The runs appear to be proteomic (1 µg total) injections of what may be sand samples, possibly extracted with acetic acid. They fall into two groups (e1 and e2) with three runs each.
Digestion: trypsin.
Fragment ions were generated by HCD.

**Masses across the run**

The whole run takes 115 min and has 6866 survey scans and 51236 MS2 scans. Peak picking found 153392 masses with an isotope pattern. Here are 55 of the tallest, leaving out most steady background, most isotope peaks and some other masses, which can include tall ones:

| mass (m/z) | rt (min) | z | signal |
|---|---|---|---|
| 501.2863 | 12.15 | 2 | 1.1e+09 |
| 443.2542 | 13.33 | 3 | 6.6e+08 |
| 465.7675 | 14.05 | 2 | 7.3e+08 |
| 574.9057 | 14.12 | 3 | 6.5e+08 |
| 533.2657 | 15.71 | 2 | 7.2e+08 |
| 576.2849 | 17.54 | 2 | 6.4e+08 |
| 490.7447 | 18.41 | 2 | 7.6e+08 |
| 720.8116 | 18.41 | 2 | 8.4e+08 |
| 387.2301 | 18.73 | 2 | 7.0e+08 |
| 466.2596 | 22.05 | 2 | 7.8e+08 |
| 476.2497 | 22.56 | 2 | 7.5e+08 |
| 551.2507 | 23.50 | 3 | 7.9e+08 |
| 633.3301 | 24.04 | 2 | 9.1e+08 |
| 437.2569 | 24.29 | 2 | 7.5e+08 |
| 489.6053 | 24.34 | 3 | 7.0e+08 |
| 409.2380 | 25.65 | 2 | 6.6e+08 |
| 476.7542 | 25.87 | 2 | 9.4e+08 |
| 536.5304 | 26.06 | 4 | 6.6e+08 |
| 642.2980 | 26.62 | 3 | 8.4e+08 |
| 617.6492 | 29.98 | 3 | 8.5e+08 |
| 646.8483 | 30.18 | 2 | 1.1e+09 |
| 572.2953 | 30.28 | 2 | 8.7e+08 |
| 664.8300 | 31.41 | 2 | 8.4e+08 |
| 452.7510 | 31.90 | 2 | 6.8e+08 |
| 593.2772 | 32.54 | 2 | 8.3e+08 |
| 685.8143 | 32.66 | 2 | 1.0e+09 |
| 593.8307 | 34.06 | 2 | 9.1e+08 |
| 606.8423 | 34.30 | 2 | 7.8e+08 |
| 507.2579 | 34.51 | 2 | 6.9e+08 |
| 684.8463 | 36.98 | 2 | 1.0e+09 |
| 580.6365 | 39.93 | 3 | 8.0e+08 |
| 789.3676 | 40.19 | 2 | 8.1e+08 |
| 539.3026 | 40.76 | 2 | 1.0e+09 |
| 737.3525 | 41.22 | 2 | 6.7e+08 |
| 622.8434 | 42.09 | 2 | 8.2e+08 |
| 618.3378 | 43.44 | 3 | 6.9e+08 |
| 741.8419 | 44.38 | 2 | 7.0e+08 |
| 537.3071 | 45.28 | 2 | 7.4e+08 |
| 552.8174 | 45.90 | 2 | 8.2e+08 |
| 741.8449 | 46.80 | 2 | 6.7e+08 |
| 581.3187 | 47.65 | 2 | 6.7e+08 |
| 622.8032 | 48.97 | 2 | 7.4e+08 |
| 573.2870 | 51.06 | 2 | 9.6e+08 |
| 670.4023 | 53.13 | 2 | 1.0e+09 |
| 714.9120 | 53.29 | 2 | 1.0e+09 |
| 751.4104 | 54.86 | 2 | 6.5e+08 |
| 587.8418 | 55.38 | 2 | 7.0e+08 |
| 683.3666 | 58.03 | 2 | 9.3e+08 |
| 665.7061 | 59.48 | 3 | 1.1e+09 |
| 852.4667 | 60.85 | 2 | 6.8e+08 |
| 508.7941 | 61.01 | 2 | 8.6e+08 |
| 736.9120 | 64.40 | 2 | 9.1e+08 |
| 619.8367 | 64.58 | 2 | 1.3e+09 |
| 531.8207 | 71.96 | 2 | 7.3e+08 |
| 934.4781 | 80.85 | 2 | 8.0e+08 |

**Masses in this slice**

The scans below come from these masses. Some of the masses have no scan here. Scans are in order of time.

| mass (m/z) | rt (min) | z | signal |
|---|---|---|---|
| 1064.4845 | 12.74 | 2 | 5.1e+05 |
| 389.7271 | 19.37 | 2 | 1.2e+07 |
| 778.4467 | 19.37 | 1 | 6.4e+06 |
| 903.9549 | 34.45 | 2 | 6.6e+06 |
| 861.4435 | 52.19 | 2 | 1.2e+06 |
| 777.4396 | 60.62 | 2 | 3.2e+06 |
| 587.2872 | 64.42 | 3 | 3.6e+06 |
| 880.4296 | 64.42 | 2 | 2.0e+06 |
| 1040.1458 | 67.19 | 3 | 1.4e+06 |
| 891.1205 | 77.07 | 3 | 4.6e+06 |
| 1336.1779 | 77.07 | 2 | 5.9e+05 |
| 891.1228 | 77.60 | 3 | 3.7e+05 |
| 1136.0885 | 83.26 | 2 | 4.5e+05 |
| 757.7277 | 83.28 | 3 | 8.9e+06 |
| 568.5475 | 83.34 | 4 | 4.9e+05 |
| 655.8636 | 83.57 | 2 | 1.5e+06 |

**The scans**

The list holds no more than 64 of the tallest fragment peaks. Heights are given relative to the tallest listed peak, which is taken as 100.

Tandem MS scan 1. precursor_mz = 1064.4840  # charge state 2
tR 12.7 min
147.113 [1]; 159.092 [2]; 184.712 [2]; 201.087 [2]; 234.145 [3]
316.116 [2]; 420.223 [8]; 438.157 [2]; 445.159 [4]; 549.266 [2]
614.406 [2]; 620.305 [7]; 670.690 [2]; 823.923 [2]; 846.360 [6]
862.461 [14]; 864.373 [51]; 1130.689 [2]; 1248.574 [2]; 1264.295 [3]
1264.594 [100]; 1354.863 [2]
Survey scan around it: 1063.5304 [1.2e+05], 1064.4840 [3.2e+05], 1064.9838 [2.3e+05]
Peak labels: no assignments
Proposed peptide: no confident match

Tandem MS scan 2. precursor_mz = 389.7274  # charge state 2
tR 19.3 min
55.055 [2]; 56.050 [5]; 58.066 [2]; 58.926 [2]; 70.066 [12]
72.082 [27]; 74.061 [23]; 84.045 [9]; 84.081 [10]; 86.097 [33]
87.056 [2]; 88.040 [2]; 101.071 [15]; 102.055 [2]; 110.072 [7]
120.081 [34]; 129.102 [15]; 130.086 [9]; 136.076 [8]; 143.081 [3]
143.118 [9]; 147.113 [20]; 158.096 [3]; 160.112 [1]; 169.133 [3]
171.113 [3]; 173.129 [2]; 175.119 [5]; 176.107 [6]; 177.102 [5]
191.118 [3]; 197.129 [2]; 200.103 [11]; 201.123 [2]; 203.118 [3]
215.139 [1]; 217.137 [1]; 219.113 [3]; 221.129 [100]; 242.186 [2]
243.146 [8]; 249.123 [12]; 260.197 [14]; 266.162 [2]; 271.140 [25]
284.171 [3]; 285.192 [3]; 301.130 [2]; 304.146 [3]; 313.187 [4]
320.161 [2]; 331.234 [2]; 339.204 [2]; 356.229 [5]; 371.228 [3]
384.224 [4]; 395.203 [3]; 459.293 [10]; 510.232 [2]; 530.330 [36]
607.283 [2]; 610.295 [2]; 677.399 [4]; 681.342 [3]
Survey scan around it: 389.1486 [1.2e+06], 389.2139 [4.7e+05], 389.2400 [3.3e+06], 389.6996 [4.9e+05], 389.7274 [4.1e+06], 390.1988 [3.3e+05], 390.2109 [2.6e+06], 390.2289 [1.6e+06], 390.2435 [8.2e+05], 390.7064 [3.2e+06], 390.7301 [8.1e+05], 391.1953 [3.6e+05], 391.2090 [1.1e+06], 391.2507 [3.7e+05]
Peak labels: [(147.113, "y1+"), (260.197, "y2+"), (331.234, "y3+"), (459.293, "y5+"), (530.330, "y6+"), (677.399, "y7+"), (339.204, "y7++"), (249.123, "b2+"), (320.161, "b3+"), (129.102, "y1-H2O+"), (130.086, "y1-NH3+"), (242.186, "y2-H2O+"), (371.228, "y4-NH3+"), (74.061, "a1+"), (221.129, "a2+"), (143.081, "internal-AA"), (191.118, "internal-FA-CO"), (200.103, "internal-AAG"), (219.113, "internal-FA"), (271.140, "internal-AAGA"), (313.187, "internal-AGAI"), (84.081, "Imm-K-NH3"), (86.097, "Imm-L/I"), (120.081, "Imm-F")]
Proposed peptide: TFAAGAIK - near certain

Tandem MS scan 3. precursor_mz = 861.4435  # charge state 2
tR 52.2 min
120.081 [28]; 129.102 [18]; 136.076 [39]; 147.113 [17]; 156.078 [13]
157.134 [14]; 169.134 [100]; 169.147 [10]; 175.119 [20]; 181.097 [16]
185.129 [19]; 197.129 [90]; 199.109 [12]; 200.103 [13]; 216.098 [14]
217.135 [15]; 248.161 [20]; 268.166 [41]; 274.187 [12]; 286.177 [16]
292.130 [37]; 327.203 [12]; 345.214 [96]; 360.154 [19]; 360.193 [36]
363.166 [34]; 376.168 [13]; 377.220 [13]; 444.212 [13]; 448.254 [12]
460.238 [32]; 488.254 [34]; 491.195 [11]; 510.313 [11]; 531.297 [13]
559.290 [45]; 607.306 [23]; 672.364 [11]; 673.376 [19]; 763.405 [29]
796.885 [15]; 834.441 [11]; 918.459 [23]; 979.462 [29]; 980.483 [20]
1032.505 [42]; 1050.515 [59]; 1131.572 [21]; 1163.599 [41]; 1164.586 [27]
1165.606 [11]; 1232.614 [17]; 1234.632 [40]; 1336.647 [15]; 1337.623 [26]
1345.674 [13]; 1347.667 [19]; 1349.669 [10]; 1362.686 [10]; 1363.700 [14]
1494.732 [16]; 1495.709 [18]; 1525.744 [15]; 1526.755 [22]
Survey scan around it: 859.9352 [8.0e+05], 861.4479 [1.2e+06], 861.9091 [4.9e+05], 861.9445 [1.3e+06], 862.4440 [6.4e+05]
Peak labels: [(147.113, "y1+"), (248.161, "y2+"), (345.214, "y3+"), (460.238, "y4+"), (607.306, "y5+"), (763.405, "y7+"), (979.462, "y9+"), (1050.515, "y10+"), (1163.599, "y11+"), (1234.632, "y12+"), (1362.686, "y13+"), (1525.744, "y14+"), (197.129, "b2+"), (360.193, "b3+"), (488.254, "b4+"), (559.290, "b5+"), (672.364, "b6+"), (129.102, "y1-H2O+"), (327.203, "y3-H2O+"), (1032.505, "y10-H2O+"), (1345.674, "y13-NH3+"), (169.134, "a2+"), (531.297, "a5+"), (157.134, "internal-AI-CO"), (181.097, "internal-PT-H2O"), (185.129, "internal-AI"), (199.109, "internal-PT"), (200.103, "internal-QA"), (292.130, "internal-YQ"), (360.154, "internal-FDP"), (363.166, "internal-YQA"), (120.081, "Imm-F"), (136.076, "Imm-Y"), (1363.700, "y13+ isotope"), (1526.755, "y14+ isotope")]
Proposed peptide: PVYQAIASEGVFDPTK - near certain

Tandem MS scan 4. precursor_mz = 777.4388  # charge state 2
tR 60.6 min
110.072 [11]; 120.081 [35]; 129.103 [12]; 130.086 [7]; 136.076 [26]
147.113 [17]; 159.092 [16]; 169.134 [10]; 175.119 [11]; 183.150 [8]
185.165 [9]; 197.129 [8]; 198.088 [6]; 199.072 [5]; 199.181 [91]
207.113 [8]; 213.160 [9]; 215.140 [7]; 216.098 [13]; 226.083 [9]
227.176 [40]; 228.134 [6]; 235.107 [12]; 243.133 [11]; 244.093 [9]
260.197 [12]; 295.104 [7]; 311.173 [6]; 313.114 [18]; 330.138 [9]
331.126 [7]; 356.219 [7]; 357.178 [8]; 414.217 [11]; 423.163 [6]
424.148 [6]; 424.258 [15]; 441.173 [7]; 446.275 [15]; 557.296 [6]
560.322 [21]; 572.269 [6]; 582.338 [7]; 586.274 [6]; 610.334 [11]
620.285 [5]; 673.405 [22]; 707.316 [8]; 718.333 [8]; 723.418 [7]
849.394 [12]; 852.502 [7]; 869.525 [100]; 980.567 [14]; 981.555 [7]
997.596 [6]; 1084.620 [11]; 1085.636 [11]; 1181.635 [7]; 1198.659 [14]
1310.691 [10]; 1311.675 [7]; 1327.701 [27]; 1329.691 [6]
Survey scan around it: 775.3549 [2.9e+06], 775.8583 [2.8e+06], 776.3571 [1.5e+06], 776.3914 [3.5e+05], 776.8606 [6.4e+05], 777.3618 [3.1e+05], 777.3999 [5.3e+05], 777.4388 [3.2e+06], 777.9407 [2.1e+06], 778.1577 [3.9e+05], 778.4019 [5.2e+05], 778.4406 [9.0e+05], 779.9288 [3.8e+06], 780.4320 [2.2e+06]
Peak labels: [(147.113, "y1+"), (260.197, "y2+"), (446.275, "y3+"), (560.322, "y4+"), (673.405, "y5+"), (869.525, "y7+"), (1084.620, "y9+"), (1198.659, "y10+"), (1327.701, "y11+"), (227.176, "b2+"), (356.219, "b3+"), (557.296, "b5+"), (129.103, "y1-H2O+"), (130.086, "y1-NH3+"), (852.502, "y7-NH3+"), (980.567, "y8-NH3+"), (1181.635, "y10-NH3+"), (199.181, "a2+"), (169.134, "internal-PV-CO"), (185.165, "internal-VL-CO"), (197.129, "internal-PV"), (198.088, "internal-SQ-H2O"), (213.160, "internal-VL"), (215.140, "internal-IE-CO"), (216.098, "internal-SQ"), (226.083, "internal-EN-H2O"), (228.134, "internal-LN"), (243.133, "internal-IE"), (244.093, "internal-EN"), (313.114, "internal-ENS-H2O"), (330.138, "internal-NSQ"), (331.126, "internal-ENS"), (357.178, "internal-IEN"), (414.217, "internal-LNW"), (424.258, "internal-PVLN"), (610.334, "internal-PVLNW"), (723.418, "internal-PVLNWL"), (159.092, "Imm-W")]
Proposed peptide: IIENSQPVLNWLK - near certain

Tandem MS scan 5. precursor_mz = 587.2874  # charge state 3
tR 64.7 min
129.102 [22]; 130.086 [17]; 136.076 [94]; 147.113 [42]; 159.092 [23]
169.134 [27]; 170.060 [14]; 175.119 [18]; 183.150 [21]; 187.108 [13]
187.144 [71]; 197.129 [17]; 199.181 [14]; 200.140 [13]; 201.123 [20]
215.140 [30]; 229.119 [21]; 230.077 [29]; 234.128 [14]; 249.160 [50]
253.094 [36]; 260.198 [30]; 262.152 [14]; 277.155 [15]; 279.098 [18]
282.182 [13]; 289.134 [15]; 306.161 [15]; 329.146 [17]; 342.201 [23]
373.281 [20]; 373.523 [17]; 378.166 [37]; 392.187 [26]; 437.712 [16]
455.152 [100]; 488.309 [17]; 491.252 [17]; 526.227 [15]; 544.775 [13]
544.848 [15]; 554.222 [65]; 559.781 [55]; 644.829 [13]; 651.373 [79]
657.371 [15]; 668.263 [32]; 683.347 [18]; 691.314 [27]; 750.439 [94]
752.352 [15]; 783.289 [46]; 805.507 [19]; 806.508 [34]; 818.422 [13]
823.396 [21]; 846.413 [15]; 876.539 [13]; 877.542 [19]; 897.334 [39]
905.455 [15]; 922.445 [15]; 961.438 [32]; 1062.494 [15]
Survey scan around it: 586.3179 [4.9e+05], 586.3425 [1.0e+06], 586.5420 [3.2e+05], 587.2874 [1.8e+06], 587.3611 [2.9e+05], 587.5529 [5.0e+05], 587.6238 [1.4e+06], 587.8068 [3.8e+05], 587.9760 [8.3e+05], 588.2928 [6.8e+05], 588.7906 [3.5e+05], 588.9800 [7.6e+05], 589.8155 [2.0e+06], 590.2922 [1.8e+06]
Peak labels: [(147.113, "y1+"), (260.198, "y2+"), (373.281, "y3+"), (187.144, "y3++"), (488.309, "y4+"), (651.373, "y5+"), (750.439, "y6+"), (253.094, "b2+"), (455.152, "b4+"), (554.222, "b5+"), (668.263, "b6+"), (783.289, "b7+"), (897.334, "b8+"), (129.102, "y1-H2O+"), (130.086, "y1-NH3+"), (526.227, "a5+"), (201.123, "internal-DL-CO"), (229.119, "internal-DL"), (230.077, "internal-ND"), (279.098, "internal-YD"), (329.146, "internal-DVN"), (342.201, "internal-DLL"), (378.166, "internal-VYD"), (491.252, "internal-IVYD"), (136.076, "Imm-Y")]
Proposed peptide: HDSDVNDNIVYDLLK - near certain

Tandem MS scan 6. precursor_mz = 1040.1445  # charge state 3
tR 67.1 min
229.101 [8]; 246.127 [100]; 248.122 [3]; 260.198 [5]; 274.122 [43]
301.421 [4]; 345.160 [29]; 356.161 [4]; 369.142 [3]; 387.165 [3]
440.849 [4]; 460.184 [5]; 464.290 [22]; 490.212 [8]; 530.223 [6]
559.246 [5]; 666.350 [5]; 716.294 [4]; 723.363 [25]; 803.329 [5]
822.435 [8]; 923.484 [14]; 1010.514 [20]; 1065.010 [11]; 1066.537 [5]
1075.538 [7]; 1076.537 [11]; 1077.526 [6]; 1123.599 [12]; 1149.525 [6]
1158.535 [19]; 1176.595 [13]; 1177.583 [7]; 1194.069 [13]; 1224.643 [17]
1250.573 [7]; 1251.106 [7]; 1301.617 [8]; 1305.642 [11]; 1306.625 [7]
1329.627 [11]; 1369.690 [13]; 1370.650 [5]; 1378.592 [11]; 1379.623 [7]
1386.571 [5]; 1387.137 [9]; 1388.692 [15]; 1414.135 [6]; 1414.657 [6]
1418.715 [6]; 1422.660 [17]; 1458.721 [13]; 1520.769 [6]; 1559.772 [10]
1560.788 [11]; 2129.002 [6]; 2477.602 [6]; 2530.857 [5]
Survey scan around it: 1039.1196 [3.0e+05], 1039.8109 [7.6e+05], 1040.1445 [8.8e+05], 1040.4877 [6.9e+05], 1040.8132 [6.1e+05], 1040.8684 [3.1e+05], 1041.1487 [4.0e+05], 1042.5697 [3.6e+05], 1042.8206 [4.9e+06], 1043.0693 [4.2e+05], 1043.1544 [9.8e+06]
Peak labels: [(260.198, "y2+"), (464.290, "y4+"), (666.350, "y6+"), (723.363, "y7+"), (822.435, "y8+"), (923.484, "y9+"), (1010.514, "y10+"), (1123.599, "y11+"), (1224.643, "y12+"), (1458.721, "y14+"), (1559.772, "y15+"), (2129.002, "y20+"), (1065.010, "y20++"), (1250.573, "y23++"), (1329.627, "y25++"), (1387.137, "y26++"), (1422.660, "y27++"), (274.122, "b2+"), (345.160, "b3+"), (460.184, "b4+"), (803.329, "b8+"), (1369.690, "y13-H2O+"), (1149.525, "y21-NH3++"), (1414.135, "y27-NH3++"), (246.127, "a2+"), (1560.788, "y15+ isotope")]
Proposed peptide: C(cam)LADGTNAWTDTDHTAYTLSTVGSDGFLK at M+1 - near certain

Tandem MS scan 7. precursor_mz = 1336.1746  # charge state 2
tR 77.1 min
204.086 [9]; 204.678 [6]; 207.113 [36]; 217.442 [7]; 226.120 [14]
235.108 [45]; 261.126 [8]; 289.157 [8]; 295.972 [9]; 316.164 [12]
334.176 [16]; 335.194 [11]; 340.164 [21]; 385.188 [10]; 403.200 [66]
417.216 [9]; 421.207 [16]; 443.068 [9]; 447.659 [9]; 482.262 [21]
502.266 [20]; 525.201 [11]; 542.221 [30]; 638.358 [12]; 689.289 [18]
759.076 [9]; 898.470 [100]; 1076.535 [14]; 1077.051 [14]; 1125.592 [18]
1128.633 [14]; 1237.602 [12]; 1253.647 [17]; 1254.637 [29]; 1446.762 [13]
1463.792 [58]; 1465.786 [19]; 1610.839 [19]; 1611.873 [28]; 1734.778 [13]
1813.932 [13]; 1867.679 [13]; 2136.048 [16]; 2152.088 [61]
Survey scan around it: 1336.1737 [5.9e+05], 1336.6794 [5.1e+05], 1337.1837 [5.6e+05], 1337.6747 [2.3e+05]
Peak labels: [(335.194, "y3+"), (482.262, "y4+"), (638.358, "y6+"), (898.470, "y8+"), (1125.592, "y10+"), (1253.647, "y11+"), (1463.792, "y13+"), (1610.839, "y14+"), (2152.088, "y19+"), (1076.535, "y19++"), (235.108, "b2+"), (334.176, "b3+"), (421.207, "b4+"), (1446.762, "y13-NH3+"), (316.164, "b3-H2O+"), (403.200, "b4-H2O+"), (502.266, "b5-H2O+"), (207.113, "a2+"), (226.120, "internal-PQ"), (261.126, "internal-PY"), (340.164, "internal-PQN"), (417.216, "internal-PYGV"), (542.221, "internal-PQNSD"), (689.289, "internal-PQNSDF")]
Proposed peptide: SFVSVPQNSDFPIQNLPYGVFSTK - near certain

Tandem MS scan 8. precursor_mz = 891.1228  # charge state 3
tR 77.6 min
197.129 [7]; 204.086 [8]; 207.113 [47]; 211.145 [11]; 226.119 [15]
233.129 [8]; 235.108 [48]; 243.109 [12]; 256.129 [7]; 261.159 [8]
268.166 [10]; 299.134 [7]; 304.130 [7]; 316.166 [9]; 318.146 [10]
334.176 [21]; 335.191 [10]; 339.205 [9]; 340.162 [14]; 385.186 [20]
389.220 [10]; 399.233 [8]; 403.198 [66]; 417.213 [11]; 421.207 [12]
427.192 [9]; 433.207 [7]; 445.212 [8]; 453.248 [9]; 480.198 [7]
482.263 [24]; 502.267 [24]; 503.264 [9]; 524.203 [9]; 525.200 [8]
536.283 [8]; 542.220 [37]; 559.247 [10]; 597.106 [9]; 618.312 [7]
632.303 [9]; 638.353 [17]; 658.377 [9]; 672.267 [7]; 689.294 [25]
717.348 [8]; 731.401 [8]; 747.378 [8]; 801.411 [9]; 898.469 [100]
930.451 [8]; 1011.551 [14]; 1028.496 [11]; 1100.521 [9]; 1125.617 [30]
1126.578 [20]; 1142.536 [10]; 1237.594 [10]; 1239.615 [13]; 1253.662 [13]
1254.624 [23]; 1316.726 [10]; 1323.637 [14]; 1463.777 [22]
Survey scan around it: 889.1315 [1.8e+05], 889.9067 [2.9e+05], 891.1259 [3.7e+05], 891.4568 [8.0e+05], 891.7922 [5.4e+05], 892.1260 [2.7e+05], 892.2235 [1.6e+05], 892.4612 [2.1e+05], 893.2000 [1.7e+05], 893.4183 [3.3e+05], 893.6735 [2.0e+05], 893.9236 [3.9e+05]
Same neutral mass as scan 7, at another charge. Shared peaks include scan 7's b3+, b4+, y3+, y4+, y6+, y8+, y11+ and y13+.
Peak labels: [(335.191, "y3+"), (482.263, "y4+"), (638.353, "y6+"), (801.411, "y7+"), (898.469, "y8+"), (1011.551, "y9+"), (1253.662, "y11+"), (1463.777, "y13+"), (235.108, "b2+"), (334.176, "b3+"), (421.207, "b4+"), (316.166, "b3-H2O+"), (403.198, "b4-H2O+"), (502.267, "b5-H2O+"), (207.113, "a2+"), (197.129, "internal-VP"), (211.145, "internal-PI"), (226.119, "internal-PQ"), (243.109, "internal-QN"), (318.146, "internal-PYG"), (339.205, "internal-PIQ"), (340.162, "internal-PQN"), (417.213, "internal-PYGV"), (427.192, "internal-PQNS"), (453.248, "internal-PIQN"), (542.220, "internal-PQNSD"), (689.294, "internal-PQNSDF")]
Proposed peptide: SFVSVPQNSDFPIQNLPYGVFSTK - very likely

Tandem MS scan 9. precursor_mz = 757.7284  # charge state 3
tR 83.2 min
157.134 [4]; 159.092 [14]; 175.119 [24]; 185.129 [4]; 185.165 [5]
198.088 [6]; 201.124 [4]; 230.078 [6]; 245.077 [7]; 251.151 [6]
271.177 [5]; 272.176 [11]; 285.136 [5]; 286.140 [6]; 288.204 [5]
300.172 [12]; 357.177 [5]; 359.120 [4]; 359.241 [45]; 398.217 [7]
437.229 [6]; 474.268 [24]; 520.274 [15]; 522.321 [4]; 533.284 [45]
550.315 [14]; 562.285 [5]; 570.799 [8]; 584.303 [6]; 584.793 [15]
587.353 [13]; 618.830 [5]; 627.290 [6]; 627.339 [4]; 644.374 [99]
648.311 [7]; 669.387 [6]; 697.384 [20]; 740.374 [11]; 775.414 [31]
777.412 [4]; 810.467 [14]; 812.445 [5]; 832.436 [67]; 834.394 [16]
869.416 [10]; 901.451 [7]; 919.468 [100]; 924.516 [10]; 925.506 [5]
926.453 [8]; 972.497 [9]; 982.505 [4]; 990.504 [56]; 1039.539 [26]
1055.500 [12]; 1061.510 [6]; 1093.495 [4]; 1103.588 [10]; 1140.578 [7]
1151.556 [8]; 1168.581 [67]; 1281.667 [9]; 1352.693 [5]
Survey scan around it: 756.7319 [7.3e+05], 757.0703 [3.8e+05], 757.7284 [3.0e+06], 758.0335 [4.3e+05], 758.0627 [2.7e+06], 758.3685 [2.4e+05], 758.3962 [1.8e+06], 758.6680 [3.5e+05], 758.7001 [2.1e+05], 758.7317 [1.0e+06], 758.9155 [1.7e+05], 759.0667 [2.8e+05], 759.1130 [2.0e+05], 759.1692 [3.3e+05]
Peak labels: [(175.119, "y1+"), (288.204, "y2+"), (359.241, "y3+"), (474.268, "y4+"), (587.353, "y5+"), (644.374, "y6+"), (775.414, "y7+"), (832.436, "y8+"), (919.468, "y9+"), (990.504, "y10+"), (1103.588, "y11+"), (300.172, "b2+"), (550.315, "b4+"), (697.384, "b5+"), (810.467, "b6+"), (924.516, "b7+"), (1039.539, "b8+"), (520.274, "b8++"), (1168.581, "b9+"), (584.793, "b9++"), (1281.667, "b10+"), (1352.693, "b11+"), (271.177, "y2-NH3+"), (901.451, "y9-H2O+"), (972.497, "y10-H2O+"), (1151.556, "b9-NH3+"), (740.374, "b13-NH3++"), (834.394, "b15-NH3++"), (272.176, "a2+"), (522.321, "a4+"), (669.387, "a5+"), (157.134, "internal-LA-CO"), (185.129, "internal-LA"), (230.078, "internal-ND"), (245.077, "internal-DE"), (251.151, "internal-LH"), (285.136, "internal-HF"), (286.140, "internal-GLD"), (357.177, "internal-GLDA"), (359.120, "internal-NDE"), (398.217, "internal-LHF"), (437.229, "internal-WLH"), (584.303, "internal-WLHF"), (159.092, "Imm-W")]
Proposed peptide: IWLHFLNDELASGMGLDALR - near certain

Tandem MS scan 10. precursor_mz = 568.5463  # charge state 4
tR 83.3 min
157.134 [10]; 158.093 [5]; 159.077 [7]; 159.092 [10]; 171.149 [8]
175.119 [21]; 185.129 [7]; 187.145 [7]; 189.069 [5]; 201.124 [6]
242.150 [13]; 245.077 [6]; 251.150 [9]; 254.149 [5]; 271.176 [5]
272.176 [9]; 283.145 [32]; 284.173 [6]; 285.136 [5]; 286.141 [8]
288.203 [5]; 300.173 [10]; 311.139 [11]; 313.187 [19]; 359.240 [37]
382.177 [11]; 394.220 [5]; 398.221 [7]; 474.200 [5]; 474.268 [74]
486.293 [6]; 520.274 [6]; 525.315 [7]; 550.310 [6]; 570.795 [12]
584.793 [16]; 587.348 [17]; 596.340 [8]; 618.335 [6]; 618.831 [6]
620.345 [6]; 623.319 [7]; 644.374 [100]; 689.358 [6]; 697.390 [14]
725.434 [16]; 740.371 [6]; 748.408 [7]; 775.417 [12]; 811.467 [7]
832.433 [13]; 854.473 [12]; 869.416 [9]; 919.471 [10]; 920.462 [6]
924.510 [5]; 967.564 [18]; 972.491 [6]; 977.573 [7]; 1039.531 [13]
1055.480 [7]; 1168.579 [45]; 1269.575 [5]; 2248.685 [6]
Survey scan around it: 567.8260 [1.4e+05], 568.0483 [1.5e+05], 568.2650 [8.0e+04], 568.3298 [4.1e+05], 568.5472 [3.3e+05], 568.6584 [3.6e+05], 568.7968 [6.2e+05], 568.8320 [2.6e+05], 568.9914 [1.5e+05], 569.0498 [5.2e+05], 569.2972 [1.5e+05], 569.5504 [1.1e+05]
The same neutral mass as scan 9, at another charge and at about the same time. The peaks in common include that scan's y2+, y3+, y4+, y5+, y6+, y7+, y8+ and y9+.
Peak labels: [(175.119, "y1+"), (288.203, "y2+"), (359.240, "y3+"), (474.268, "y4+"), (587.348, "y5+"), (644.374, "y6+"), (775.417, "y7+"), (832.433, "y8+"), (919.471, "y9+"), (300.173, "b2+"), (550.310, "b4+"), (697.390, "b5+"), (924.510, "b7+"), (1039.531, "b8+"), (520.274, "b8++"), (1168.579, "b9+"), (584.793, "b9++"), (158.093, "y1-NH3+"), (271.176, "y2-NH3+"), (972.491, "y10-H2O+"), (740.371, "b13-NH3++"), (272.176, "a2+"), (157.134, "internal-LA-CO"), (159.077, "internal-AS"), (185.129, "internal-LA"), (189.069, "internal-GM"), (245.077, "internal-DE"), (251.150, "internal-LH"), (285.136, "internal-HF"), (286.141, "internal-GLD"), (398.221, "internal-LHF"), (159.092, "Imm-W")]
Proposed peptide: IWLHFLNDELASGMGLDALR - near certain
Probably co-isolated: YFALQILETVIQHK, 3+, precursor 568.33. Ions: y2+ 284.173, b2+ 311.139, b3+ 382.177, y4+ 525.315, b5+ 623.319, y6+ 725.434, y7+ 854.473, y8+ 967.564

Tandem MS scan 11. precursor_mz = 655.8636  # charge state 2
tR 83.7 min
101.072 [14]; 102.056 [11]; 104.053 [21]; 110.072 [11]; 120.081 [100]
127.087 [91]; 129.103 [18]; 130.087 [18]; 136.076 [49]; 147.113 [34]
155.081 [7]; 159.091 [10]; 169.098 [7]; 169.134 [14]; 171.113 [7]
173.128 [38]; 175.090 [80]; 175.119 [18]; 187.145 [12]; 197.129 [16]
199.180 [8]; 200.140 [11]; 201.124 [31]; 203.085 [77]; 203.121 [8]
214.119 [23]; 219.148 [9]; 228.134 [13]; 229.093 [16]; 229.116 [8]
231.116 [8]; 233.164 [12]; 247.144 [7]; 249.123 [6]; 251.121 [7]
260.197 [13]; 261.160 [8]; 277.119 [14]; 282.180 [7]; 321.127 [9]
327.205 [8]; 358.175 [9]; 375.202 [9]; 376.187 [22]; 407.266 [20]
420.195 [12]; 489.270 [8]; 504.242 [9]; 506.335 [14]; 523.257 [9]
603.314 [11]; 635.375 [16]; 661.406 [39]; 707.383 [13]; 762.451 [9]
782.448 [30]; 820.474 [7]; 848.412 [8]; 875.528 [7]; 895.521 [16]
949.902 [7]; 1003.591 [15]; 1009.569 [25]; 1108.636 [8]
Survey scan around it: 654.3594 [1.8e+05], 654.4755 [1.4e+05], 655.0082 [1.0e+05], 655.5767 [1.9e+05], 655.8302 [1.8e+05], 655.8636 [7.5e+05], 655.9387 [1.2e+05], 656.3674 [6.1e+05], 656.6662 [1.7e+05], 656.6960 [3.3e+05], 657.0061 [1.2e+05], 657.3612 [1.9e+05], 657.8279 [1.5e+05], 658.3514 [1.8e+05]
Peak labels: [(147.113, "y1+"), (260.197, "y2+"), (407.266, "y3+"), (506.335, "y4+"), (635.375, "y5+"), (782.448, "y6+"), (895.521, "y7+"), (1009.569, "y8+"), (1108.636, "y9+"), (203.085, "b2+"), (129.103, "y1-H2O+"), (130.087, "y1-NH3+"), (175.090, "a2+"), (327.205, "internal-VNL"), (358.175, "internal-FEV-H2O"), (375.202, "internal-NLF"), (376.187, "internal-FEV"), (489.270, "internal-LFEV"), (504.242, "internal-NLFE"), (523.257, "internal-FEVF"), (102.056, "Imm-E"), (104.053, "Imm-M"), (120.081, "Imm-F")]
Proposed peptide: AMVNLFEVFIK - near certain

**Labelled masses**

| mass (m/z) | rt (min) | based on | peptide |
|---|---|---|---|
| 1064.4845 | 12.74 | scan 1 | unknown |
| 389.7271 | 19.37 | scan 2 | TFAAGAIK |
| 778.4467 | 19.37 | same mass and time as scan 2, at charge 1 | TFAAGAIK |
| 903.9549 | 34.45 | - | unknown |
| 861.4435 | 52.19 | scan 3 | PVYQAIASEGVFDPTK |
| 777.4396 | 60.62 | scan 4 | IIENSQPVLNWLK |
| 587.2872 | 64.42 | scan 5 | HDSDVNDNIVYDLLK |
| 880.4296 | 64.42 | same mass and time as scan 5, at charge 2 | HDSDVNDNIVYDLLK |
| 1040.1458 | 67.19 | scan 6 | C(cam)LADGTNAWTDTDHTAYTLSTVGSDGFLK at M+1 |
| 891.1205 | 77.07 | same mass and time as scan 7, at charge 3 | SFVSVPQNSDFPIQNLPYGVFSTK |
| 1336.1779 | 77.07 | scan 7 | SFVSVPQNSDFPIQNLPYGVFSTK |
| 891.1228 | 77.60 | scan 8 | SFVSVPQNSDFPIQNLPYGVFSTK |
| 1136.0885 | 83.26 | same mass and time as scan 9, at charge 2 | IWLHFLNDELASGMGLDALR |
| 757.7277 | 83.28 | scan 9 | IWLHFLNDELASGMGLDALR |
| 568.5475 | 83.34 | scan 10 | IWLHFLNDELASGMGLDALR |
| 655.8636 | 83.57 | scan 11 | AMVNLFEVFIK |